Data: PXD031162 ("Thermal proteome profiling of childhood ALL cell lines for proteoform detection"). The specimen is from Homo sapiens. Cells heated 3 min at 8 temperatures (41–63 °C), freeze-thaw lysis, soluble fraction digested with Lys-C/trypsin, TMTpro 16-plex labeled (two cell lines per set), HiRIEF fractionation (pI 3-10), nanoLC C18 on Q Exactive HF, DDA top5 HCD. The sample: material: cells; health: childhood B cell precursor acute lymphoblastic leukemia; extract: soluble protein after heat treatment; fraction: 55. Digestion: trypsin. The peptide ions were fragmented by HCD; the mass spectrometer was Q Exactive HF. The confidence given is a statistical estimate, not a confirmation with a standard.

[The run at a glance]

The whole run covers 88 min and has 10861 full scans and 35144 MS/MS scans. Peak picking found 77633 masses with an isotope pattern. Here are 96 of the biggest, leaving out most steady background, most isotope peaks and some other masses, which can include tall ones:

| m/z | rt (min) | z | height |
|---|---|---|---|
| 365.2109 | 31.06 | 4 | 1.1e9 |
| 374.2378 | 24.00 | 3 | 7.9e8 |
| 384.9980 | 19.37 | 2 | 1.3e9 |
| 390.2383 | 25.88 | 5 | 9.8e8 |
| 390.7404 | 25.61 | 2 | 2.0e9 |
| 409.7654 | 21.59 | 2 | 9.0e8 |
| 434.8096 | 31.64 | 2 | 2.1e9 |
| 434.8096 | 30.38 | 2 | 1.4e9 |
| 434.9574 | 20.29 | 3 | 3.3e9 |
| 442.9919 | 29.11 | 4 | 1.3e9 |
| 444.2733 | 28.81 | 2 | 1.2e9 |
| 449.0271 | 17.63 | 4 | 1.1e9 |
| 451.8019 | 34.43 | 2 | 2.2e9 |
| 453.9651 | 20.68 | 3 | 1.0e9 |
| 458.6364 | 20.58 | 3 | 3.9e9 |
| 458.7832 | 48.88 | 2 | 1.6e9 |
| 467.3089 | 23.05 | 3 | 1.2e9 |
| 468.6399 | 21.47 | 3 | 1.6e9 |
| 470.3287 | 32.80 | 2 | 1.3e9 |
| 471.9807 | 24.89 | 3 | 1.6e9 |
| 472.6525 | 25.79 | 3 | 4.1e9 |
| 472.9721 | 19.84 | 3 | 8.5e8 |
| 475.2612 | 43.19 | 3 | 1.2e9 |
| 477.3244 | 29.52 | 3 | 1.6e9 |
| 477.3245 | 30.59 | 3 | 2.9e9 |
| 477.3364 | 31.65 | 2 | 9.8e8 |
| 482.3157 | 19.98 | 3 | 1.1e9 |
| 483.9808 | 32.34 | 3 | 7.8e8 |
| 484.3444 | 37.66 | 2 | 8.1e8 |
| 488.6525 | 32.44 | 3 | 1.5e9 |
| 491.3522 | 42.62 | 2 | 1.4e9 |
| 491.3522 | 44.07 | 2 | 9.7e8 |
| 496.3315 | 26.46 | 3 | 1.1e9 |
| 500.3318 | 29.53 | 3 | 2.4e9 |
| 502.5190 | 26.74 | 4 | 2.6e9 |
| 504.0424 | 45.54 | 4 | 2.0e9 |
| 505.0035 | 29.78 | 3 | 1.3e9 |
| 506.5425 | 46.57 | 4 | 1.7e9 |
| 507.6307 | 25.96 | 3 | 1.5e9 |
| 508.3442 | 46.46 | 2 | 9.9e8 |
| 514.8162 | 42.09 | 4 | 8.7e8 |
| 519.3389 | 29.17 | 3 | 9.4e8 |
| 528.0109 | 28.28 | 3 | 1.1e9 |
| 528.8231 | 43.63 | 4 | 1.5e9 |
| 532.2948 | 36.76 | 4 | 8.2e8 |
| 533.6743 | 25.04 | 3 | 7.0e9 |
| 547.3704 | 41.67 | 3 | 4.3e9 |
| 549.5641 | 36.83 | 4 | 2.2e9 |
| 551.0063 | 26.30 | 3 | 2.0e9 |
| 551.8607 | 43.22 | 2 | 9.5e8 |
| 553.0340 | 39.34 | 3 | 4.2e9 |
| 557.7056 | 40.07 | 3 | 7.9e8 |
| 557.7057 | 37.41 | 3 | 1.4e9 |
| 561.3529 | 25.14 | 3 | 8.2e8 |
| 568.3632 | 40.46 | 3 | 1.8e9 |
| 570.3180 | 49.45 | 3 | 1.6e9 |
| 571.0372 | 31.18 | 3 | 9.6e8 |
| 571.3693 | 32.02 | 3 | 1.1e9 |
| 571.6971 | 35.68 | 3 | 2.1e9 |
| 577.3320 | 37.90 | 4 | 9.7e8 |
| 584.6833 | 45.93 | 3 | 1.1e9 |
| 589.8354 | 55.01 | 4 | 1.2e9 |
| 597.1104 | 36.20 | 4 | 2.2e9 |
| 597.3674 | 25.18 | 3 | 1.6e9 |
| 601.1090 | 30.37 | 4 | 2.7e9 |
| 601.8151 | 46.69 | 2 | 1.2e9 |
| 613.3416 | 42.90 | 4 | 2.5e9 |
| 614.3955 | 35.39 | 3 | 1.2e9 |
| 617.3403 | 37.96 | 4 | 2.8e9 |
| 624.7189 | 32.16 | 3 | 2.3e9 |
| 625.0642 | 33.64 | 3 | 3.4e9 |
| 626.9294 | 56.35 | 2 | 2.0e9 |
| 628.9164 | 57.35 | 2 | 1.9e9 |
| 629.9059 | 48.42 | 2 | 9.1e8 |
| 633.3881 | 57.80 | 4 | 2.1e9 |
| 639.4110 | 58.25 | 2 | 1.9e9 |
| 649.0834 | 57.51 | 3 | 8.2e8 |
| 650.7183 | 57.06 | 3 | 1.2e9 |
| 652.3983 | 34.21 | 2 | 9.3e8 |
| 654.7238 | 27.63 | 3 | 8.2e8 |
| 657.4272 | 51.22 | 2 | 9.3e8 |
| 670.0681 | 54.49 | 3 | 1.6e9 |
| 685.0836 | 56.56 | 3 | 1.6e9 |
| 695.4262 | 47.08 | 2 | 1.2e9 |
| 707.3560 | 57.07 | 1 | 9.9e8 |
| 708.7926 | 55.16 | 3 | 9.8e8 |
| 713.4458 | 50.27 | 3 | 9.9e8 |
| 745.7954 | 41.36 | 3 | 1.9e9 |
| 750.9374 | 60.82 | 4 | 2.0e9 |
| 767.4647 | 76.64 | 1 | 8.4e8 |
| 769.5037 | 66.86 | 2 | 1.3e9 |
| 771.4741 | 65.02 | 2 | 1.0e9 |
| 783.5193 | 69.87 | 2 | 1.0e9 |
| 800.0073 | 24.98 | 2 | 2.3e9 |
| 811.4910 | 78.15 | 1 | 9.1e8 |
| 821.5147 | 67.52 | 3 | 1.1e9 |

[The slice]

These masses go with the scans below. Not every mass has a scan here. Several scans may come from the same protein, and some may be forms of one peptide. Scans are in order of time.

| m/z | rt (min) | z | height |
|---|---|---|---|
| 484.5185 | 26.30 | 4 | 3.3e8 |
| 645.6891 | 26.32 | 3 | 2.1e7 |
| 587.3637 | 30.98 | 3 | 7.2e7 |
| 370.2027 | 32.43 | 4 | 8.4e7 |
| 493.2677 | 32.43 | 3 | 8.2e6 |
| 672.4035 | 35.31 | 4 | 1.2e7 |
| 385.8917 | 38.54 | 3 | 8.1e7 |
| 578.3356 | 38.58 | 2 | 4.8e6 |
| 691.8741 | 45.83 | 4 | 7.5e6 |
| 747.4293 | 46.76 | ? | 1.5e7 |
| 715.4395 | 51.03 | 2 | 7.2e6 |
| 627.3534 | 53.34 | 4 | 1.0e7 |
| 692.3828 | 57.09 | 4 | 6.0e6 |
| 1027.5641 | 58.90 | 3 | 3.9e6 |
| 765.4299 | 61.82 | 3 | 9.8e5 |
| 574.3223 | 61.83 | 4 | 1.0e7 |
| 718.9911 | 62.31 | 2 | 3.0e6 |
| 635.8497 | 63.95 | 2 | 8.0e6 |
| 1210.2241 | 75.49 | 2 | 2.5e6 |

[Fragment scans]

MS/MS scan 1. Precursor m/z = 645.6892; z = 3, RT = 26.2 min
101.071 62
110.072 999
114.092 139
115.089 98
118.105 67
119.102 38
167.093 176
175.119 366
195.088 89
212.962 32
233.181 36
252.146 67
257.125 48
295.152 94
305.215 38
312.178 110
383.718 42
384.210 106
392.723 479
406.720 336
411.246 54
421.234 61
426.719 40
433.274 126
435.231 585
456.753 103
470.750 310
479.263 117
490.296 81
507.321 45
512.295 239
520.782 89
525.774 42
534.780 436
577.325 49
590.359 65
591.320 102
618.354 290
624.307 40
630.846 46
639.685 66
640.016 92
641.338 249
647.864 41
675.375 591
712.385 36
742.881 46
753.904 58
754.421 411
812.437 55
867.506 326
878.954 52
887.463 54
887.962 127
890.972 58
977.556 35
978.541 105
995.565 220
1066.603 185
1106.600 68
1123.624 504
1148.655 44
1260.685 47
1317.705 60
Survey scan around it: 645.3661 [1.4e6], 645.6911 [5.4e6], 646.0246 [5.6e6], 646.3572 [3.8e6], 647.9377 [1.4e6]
Peaks accounted for: 175.12 y1, 312.18 y2, 411.25 y3, 512.30 y4, 641.34 y5, 754.42 y6, 867.51 y7, 995.57 y8, 1066.60 y9, 1123.62 y10, 1260.69 y11, 630.85 y11++, 1317.71 y12, 433.27 b1, 490.30 b2, 618.35 b3, 675.38 b4, 812.44 b5, 406.72 b5++, 435.23 b6++, 470.75 b7++, 534.78 b8++, 591.32 b9++, 647.86 b10++, 712.39 b11++, 295.15 y2-NH3, 624.31 y5-NH3, 977.56 y8-H2O, 978.54 y8-NH3, 1106.60 y10-NH3, 426.72 b6-NH3++, 525.77 b8-H2O++, 753.90 b12-H2O++, 590.36 a3, 639.69 p-H2O+++, 640.02 p-NH3+++, 167.09 GH-CO internal, 195.09 GH internal, 257.13 GAQ internal, 101.07 Imm-Q, 110.07 Imm-H, 305.22 cleaved tag
Ranked matches:
1. [+304.2071]-QGQGHGAQLLETVHR [0.99]
Protein: Histone acetyltransferase type B catalytic subunit (HAT1, O14929)

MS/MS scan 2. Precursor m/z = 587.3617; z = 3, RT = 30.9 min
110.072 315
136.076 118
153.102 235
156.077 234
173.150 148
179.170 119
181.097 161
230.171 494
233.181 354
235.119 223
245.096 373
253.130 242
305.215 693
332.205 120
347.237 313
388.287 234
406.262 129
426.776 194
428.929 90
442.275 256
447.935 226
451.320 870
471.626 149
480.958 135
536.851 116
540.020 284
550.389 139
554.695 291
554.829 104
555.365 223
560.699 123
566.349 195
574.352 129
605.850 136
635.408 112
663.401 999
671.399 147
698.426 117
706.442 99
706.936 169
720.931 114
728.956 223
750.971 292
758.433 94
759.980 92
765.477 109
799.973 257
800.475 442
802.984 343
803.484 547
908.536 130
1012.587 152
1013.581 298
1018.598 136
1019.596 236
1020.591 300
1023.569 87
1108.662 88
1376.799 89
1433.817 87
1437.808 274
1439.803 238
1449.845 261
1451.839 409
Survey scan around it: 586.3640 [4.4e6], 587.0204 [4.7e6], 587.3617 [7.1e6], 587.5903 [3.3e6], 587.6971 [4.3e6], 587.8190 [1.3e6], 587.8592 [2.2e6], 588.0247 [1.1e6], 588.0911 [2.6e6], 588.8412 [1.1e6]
Peaks accounted for: 451.32 y1, 550.39 y2, 765.48 y4, 908.54 y5, 1023.57 y6, 426.78 b2++, 605.85 b5++, 305.22 cleaved tag
Ranked matches:
1. [+304.2071]-K[+304.2071]DE[+14.0157]TNVK[+304.2071] [0.40]
Protein: Heterogeneous nuclear ribonucleoproteins C1/C2 (HNRNPC, P07910), if the peptide is right

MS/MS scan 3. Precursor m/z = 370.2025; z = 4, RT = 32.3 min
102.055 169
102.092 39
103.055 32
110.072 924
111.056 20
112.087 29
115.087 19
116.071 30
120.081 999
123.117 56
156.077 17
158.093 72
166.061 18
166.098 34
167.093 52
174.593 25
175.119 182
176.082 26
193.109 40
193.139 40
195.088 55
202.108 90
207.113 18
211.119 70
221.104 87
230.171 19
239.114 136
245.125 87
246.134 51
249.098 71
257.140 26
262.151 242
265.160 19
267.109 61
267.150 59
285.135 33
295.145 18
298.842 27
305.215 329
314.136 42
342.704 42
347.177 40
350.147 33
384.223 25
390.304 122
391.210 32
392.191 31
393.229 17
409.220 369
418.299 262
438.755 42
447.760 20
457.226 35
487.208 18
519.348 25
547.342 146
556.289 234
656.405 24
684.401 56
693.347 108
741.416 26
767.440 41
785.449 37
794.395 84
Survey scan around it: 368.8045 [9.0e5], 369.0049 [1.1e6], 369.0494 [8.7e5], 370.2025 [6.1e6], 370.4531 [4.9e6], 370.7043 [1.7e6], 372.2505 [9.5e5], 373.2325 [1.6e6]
Peaks accounted for: 175.12 y1, 262.15 y2, 409.22 y3, 556.29 y4, 693.35 y5, 347.18 y5++, 794.40 y6, 418.30 b1, 547.34 b2, 684.40 b3, 342.70 b3++, 785.45 b4, 393.23 b4++, 158.09 y1-NH3, 245.13 y2-NH3, 391.21 y3-H2O, 392.19 y3-NH3, 457.23 y7-H2O++, 767.44 b4-H2O, 384.22 b4-H2O++, 390.30 a1, 519.35 a2, 656.41 a3, 211.12 HT-CO internal, 221.10 HT-H2O internal, 239.11 HT internal, 249.10 EH-H2O internal, 257.14 HF-CO internal, 267.11 EH internal, 267.15 FF-CO internal, 285.14 HF internal, 295.15 FF internal, 102.06 Imm-E, 110.07 Imm-H, 112.09 Imm-R-NH3, 120.08 Imm-F, 305.22 cleaved tag
Ranked matches:
1. [+304.2071]-LEHTHFFSR [0.99]
Protein: Ester hydrolase C11orf54 (C11orf54, Q9H0W9)

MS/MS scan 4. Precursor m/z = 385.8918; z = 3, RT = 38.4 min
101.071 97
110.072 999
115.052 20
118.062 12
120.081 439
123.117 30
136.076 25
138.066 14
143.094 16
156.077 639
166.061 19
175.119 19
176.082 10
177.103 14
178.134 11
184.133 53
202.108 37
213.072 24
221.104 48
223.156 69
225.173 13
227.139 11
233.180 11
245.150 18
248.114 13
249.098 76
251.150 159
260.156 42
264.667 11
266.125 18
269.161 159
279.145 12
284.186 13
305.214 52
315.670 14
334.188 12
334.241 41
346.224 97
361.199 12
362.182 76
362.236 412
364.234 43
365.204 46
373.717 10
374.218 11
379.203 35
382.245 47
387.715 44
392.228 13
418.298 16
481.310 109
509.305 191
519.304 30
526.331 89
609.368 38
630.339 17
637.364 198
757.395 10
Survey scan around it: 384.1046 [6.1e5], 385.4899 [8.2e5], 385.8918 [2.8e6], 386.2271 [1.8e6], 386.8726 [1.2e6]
Peaks accounted for: 156.08 y1, 269.16 y2, 382.25 y3, 519.30 y4, 260.16 y4++, 362.24 b1, 509.31 b2, 637.36 b3, 387.72 b4++, 138.07 y1-H2O, 251.15 y2-H2O, 364.23 y3-H2O, 630.34 y5-NH3, 315.67 y5-NH3++, 757.40 b4-NH3, 379.20 b4-NH3++, 334.24 a1, 481.31 a2, 609.37 a3, 266.13 QH internal, 101.07 Imm-Q, 110.07 Imm-H, 120.08 Imm-F, 305.21 cleaved tag
Ranked matches:
1. [+304.2071]-GFQHLLH [0.99]
Protein: Alpha-1-antiproteinase (SERPINA1, P34955, Bos taurus), a common contaminant

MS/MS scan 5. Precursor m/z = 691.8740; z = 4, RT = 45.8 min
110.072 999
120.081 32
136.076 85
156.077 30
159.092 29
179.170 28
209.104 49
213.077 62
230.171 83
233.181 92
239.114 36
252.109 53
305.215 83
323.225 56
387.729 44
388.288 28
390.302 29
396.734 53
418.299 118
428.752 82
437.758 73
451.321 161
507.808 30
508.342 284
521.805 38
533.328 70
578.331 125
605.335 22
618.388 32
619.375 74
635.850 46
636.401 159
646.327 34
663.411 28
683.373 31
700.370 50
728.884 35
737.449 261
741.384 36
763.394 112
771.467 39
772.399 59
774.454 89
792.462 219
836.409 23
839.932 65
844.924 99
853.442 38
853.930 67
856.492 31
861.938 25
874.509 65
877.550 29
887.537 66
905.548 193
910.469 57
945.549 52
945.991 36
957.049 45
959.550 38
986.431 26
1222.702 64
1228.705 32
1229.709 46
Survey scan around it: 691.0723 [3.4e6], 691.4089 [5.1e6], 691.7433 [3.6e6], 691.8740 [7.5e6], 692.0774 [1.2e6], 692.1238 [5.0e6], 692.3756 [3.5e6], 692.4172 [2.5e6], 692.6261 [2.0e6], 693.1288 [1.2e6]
Peaks accounted for: 451.32 y1, 508.34 y2, 636.40 y3, 737.45 y4, 874.51 y5, 437.76 y5++, 945.55 y6, 683.37 y10++, 861.94 y13++, 418.30 b1, 578.33 b2, 792.46 b4, 905.55 b5, 521.81 b6++, 635.85 b8++, 700.37 b9++, 728.88 b10++, 772.40 b11++, 853.93 b12++, 910.47 b13++, 945.99 b14++, 618.39 y3-H2O, 619.38 y3-NH3, 856.49 y5-H2O, 428.75 y5-H2O++, 774.45 b4-H2O, 887.54 b5-H2O, 763.39 b11-H2O++, 844.92 b12-H2O++, 390.30 a1, 877.55 a5, 209.10 AH internal, 239.11 HT internal, 252.11 HN internal, 110.07 Imm-H, 136.08 Imm-Y, 305.22 cleaved tag
Ranked matches:
1. [+304.2071]-LC[+57.0215]LTLHNNEGSYLAHTQGK[+304.2071] [0.99]
Protein: Splicing factor 3A subunit 2 (SF3A2, Q15428)

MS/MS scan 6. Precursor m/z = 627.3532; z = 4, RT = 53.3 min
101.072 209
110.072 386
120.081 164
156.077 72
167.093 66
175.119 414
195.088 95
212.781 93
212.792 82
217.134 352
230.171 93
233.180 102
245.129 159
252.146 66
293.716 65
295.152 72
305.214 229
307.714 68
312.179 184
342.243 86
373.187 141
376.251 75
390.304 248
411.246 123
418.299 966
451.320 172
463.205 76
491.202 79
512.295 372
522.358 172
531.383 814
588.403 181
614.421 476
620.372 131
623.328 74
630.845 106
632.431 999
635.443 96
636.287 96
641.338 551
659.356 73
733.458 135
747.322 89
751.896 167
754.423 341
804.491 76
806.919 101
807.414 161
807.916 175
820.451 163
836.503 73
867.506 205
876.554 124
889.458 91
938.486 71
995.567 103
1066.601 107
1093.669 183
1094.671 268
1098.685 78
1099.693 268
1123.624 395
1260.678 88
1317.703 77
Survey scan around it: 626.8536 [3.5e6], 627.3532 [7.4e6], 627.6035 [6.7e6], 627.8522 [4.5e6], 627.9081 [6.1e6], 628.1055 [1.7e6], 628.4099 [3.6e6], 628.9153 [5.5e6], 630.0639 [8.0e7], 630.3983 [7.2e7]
Compared with scan 1, this peptide measures about 571.34 Da heavier. Recurring here: that scan's y6, y7, y8, y9, y10, y11, y11++ and y12. Moved by the same mass, divided by the ion's charge: scan 1's b8++ to 820.45 (b13++ here).
Peaks accounted for: 175.12 y1, 312.18 y2, 411.25 y3, 512.30 y4, 641.34 y5, 754.42 y6, 252.15 y6+++, 867.51 y7, 995.57 y8, 1066.60 y9, 1123.62 y10, 1260.68 y11, 630.85 y11++, 1317.70 y12, 659.36 y12++, 751.90 y14++, 889.46 y16++, 418.30 b1, 531.38 b2, 632.43 b3, 876.55 b5, 820.45 b13++, 295.15 y2-NH3, 623.33 y5-H2O, 806.92 y15-H2O++, 807.41 y15-NH3++, 614.42 b3-H2O, 390.30 a1, 167.09 GH-CO internal, 195.09 GH internal, 217.13 PF-CO internal, 245.13 PF internal, 373.19 PFQ internal, 101.07 Imm-Q, 110.07 Imm-H, 120.08 Imm-F, 305.21 cleaved tag, 807.92 y15-NH3++ M+1
Ranked matches:
1. [+304.2071]-ILTPFQGQGHGAQLLETVHR [0.99]
Protein: Histone acetyltransferase type B catalytic subunit (HAT1, O14929)

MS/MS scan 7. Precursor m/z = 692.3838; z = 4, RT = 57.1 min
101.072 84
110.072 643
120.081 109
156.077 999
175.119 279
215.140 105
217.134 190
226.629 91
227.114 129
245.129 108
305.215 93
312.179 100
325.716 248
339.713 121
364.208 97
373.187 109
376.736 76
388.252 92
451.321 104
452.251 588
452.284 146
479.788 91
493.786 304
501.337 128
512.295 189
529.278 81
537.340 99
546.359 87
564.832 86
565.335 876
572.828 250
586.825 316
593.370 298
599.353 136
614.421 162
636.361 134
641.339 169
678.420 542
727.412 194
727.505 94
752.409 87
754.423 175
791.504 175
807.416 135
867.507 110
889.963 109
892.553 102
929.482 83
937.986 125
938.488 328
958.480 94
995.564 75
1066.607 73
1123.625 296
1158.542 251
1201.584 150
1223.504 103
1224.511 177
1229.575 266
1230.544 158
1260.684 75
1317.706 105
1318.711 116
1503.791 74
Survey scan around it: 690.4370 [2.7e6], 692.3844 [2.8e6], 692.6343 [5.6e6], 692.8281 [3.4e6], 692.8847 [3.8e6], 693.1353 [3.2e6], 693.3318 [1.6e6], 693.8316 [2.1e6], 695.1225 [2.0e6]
Against scan 6, the neutral mass is about 260.12 Da heavier. Shared peaks include scan 6's y5, y6, y7, y8, y9, y10, y11 and y12. Moved by the same mass: that scan's b1 to 678.42 (b3 here), b2 to 791.50 (b4 here), b3 to 892.55 (b5 here).
Peaks accounted for: 175.12 y1, 312.18 y2, 512.30 y4, 641.34 y5, 754.42 y6, 867.51 y7, 995.56 y8, 1066.61 y9, 1123.63 y10, 1260.68 y11, 1317.71 y12, 937.99 y17++, 452.25 b1, 565.34 b2, 678.42 b3, 791.50 b4, 892.55 b5, 807.42 y15-NH3++, 929.48 y17-NH3++, 501.34 b2-CH4SO, 614.42 b3-CH4SO, 727.51 b4-CH4SO, 537.34 a2, 215.14 LT internal, 217.13 PF-CO internal, 245.13 PF internal, 373.19 PFQ internal, 101.07 Imm-Q, 110.07 Imm-H, 120.08 Imm-F, 305.22 cleaved tag, 1318.71 y12 M+1
Ranked matches:
1. [+304.2071]-M[+15.9949]LILTPFQGQGHGAQLLETVHR [0.99]
Protein: Histone acetyltransferase type B catalytic subunit (HAT1, O14929)

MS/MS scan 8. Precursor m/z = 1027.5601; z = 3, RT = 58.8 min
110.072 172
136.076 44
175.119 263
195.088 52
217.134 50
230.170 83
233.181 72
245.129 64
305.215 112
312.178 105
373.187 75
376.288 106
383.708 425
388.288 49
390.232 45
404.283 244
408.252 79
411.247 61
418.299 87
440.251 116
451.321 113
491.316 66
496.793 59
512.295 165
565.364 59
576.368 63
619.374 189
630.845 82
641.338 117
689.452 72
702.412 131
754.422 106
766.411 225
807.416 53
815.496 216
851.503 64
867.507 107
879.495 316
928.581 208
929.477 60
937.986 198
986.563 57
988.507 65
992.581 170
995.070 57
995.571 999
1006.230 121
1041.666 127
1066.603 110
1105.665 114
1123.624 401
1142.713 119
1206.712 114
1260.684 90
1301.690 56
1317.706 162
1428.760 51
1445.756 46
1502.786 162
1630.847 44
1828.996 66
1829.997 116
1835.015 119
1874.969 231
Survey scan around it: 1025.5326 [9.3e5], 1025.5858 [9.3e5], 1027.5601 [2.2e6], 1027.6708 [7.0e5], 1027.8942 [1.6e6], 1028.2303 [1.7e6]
Relative to scan 7, the neutral mass is about 314.15 Da heavier. Shared peaks include scan 7's y6, y7, y8, y9, y10, y11, y12 and y17++. Moved by the same mass: scan 7's b1 to 766.41 (b4 here), b2 to 879.50 (b5 here), b3 to 992.58 (b6 here), b4 to 1105.67 (b7 here), b5 to 1206.71 (b8 here).
Peaks accounted for: 175.12 y1, 312.18 y2, 411.25 y3, 512.30 y4, 641.34 y5, 754.42 y6, 867.51 y7, 995.57 y8, 1066.60 y9, 1123.62 y10, 1260.68 y11, 630.85 y11++, 1317.71 y12, 1445.76 y13, 1502.79 y14, 1630.85 y15, 1874.97 y17, 937.99 y17++, 988.51 y18++, 404.28 b1, 491.32 b2, 619.37 b3, 766.41 b4, 879.50 b5, 992.58 b6, 1105.67 b7, 1206.71 b8, 807.42 y15-NH3++, 929.48 y17-NH3++, 702.41 b4-CH4SO, 815.50 b5-CH4SO, 928.58 b6-CH4SO, 1041.67 b7-CH4SO, 1142.71 b8-CH4SO, 376.29 a1, 851.50 a5, 1006.23 p-CH4SO+++, 195.09 GH internal, 217.13 PF-CO internal, 245.13 PF internal, 373.19 PFQ internal, 110.07 Imm-H, 305.22 cleaved tag
Ranked matches:
1. [+304.2071]-VSQM[+15.9949]LILTPFQGQGHGAQLLETVHR [0.99]
Protein: Histone acetyltransferase type B catalytic subunit (HAT1, O14929)

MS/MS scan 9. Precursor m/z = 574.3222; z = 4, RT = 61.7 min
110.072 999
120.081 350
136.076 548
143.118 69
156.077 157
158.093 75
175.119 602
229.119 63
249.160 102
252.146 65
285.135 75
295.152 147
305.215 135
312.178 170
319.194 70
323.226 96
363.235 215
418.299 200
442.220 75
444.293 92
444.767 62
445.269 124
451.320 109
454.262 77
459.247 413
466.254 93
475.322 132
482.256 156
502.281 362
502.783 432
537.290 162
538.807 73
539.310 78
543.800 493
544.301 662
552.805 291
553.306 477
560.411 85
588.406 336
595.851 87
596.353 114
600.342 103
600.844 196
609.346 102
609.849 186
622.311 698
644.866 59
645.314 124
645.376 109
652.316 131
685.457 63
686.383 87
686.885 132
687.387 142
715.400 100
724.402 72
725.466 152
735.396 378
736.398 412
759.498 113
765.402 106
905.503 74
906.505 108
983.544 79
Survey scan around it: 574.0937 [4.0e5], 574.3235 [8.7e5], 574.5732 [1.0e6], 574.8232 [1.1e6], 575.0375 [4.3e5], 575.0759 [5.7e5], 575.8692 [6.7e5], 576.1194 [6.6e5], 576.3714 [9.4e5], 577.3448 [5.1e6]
Peaks accounted for: 175.12 y1, 312.18 y2, 459.25 y3, 622.31 y4, 735.40 y5, 905.50 y7, 418.30 b1, 475.32 b2, 588.41 b3, 725.47 b4, 363.24 b4++, 444.77 b5++, 502.28 b6++, 552.81 b7++, 609.35 b8++, 644.87 b9++, 158.09 y1-NH3, 295.15 y2-NH3, 442.22 y3-NH3, 543.80 b7-H2O++, 600.34 b8-H2O++, 686.38 b10-H2O++, 560.41 a3, 285.14 FH internal, 110.07 Imm-H, 120.08 Imm-F, 136.08 Imm-Y, 305.22 cleaved tag, 502.78 b6++ M+1, 544.30 b7-H2O++ M+1, 686.89 b10-H2O++ M+1, 687.39 b10-H2O++ M+2
Ranked matches:
1. [+304.2071]-LGLHYDTLATGIIYFHR [0.99]
Protein: Cyclin-K (CCNK, O75909)

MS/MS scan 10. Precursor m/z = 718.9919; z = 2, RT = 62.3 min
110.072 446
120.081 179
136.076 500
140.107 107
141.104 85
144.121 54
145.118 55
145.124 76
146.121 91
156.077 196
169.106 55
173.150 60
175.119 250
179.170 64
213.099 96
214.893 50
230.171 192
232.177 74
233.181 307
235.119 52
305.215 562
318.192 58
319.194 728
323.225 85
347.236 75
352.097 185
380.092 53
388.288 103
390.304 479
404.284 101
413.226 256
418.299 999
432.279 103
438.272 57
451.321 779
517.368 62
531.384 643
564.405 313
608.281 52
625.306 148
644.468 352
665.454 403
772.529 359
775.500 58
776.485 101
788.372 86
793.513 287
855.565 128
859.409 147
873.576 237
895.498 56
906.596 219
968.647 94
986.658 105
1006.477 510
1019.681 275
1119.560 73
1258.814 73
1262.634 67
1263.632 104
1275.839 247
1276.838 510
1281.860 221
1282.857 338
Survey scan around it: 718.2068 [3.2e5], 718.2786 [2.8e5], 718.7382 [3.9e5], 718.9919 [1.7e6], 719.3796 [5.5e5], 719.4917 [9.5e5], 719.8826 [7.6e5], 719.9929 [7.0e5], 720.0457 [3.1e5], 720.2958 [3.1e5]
Peaks accounted for: 451.32 y1, 564.41 y2, 665.45 y3, 793.51 y4, 906.60 y5, 1019.68 y6, 418.30 b1, 531.38 b2, 644.47 b3, 772.53 b4, 873.58 b5, 986.66 b6, 775.50 y4-H2O, 776.49 y4-NH3, 855.57 b5-H2O, 968.65 b6-H2O, 390.30 a1, 305.22 cleaved tag
Ranked matches:
1. [+304.2071]-ILLQTIK[+304.2071] [0.90]
2. [+304.2071]-IILQTIK[+304.2071] [0.05]
Leucine and isoleucine cannot be told apart here.
Protein: Cyclin-K (CCNK, O75909) (or a close relative)

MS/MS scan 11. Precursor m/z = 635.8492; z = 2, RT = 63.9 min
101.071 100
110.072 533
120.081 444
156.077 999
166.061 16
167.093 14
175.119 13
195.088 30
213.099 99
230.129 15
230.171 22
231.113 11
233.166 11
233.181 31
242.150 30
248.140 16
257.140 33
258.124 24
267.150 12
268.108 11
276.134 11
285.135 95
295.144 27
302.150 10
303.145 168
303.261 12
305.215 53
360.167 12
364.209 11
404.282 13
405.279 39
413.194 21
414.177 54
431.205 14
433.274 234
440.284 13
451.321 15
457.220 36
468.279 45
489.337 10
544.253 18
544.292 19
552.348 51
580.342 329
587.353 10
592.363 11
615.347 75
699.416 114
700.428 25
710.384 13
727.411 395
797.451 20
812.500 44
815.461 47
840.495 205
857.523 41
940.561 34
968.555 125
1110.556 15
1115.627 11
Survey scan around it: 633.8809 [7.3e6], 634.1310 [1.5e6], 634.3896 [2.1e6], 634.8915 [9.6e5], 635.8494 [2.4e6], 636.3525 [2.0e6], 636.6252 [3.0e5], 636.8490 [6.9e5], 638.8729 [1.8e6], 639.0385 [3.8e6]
Peaks accounted for: 156.08 y1, 303.15 y2, 431.21 y3, 544.29 y4, 433.27 b1, 580.34 b2, 727.41 b3, 840.50 b4, 968.56 b5, 1115.63 b6, 285.14 y2-H2O, 413.19 y3-H2O, 414.18 y3-NH3, 710.38 b3-NH3, 405.28 a1, 552.35 a2, 699.42 a3, 812.50 a4, 940.56 a5, 242.15 LQ internal, 248.14 QF-CO internal, 267.15 FF-CO internal, 276.13 QF internal, 295.14 FF internal, 101.07 Imm-Q, 110.07 Imm-H, 120.08 Imm-F, 305.22 cleaved tag
Ranked matches:
1. [+304.2071]-QFFLQFH [0.99]
Protein: Splicing factor 3A subunit 2 (SF3A2, Q15428)

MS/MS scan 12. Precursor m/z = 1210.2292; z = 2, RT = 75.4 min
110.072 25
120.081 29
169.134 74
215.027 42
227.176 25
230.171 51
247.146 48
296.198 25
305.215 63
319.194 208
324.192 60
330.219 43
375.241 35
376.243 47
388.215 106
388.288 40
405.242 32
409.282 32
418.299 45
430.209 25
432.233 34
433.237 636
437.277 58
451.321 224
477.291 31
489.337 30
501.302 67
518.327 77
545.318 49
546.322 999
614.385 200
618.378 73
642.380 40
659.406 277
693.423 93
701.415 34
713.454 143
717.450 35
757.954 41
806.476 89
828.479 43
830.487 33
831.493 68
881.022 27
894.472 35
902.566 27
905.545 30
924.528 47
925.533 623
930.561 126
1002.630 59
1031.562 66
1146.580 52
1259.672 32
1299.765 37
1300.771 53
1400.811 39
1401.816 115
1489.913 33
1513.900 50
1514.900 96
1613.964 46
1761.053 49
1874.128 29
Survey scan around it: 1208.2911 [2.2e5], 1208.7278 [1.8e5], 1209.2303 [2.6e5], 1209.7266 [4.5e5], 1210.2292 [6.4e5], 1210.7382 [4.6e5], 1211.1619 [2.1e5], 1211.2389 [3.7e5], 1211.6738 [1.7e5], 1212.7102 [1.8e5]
Peaks accounted for: 451.32 y1, 693.42 y3, 1002.63 y6, 418.30 b1, 489.34 b2, 618.38 b3, 717.45 b4, 831.49 b6, 930.56 b7, 1513.90 b12, 902.57 a7, 305.22 cleaved tag, 1514.90 b12 M+1
Ranked matches:
1. [+304.2071]-IAEVGGVPYLLPLVNQK[+304.2071] with an M+1 precursor [0.80]
Protein: Ester hydrolase C11orf54 (C11orf54, Q9H0W9), if the peptide is right

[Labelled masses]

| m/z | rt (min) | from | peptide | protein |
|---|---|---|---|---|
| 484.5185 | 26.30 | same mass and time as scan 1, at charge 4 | [+304.2071]-QGQGHGAQLLETVHR | HAT1 |
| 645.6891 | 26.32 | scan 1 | [+304.2071]-QGQGHGAQLLETVHR | HAT1 |
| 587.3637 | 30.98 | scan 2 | [+304.2071]-K[+304.2071]DE[+14.0157]TNVK[+304.2071] (only a guess) | HNRNPC, if the peptide is right |
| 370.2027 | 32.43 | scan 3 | [+304.2071]-LEHTHFFSR | C11orf54 |
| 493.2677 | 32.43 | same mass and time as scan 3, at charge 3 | [+304.2071]-LEHTHFFSR | C11orf54 |
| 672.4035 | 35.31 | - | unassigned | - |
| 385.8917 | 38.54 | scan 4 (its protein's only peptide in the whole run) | [+304.2071]-GFQHLLH | SERPINA1 of Bos taurus, a contaminant (rests on one peptide) |
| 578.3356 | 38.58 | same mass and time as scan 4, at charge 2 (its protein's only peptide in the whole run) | [+304.2071]-GFQHLLH | SERPINA1 of Bos taurus, a contaminant (rests on one peptide) |
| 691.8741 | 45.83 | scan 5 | [+304.2071]-LC[+57.0215]LTLHNNEGSYLAHTQGK[+304.2071] | SF3A2 |
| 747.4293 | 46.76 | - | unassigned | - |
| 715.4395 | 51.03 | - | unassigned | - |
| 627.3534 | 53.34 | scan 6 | [+304.2071]-ILTPFQGQGHGAQLLETVHR | HAT1 |
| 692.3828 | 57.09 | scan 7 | [+304.2071]-M[+15.9949]LILTPFQGQGHGAQLLETVHR | HAT1 |
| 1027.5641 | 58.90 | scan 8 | [+304.2071]-VSQM[+15.9949]LILTPFQGQGHGAQLLETVHR | HAT1 |
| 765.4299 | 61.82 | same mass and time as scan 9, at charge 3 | [+304.2071]-LGLHYDTLATGIIYFHR | CCNK |
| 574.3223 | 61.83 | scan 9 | [+304.2071]-LGLHYDTLATGIIYFHR | CCNK |
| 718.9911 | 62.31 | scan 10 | [+304.2071]-ILLQTIK[+304.2071] | CCNK (or a close relative) |
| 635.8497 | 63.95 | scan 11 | [+304.2071]-QFFLQFH | SF3A2 |
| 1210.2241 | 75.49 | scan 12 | [+304.2071]-IAEVGGVPYLLPLVNQK[+304.2071] with an M+1 precursor (uncertain) | C11orf54, if the peptide is right |

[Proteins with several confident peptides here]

- Scans 1, 6, 7 and 8: 4 peptides of Histone acetyltransferase type B catalytic subunit (HAT1, O14929). These scans cover residues 238-262 of its 419 residues.
- Scans 5 and 11: 2 peptides of Splicing factor 3A subunit 2 (SF3A2, Q15428). These scans cover residues 58-76 and 205-211 of its 464 residues.
- Scans 9 and 10: 2 peptides of Cyclin-K (CCNK, O75909). These scans cover residues 64-80 and 146-152 of its 580 residues. 1 of the peptides could also come from a close relative.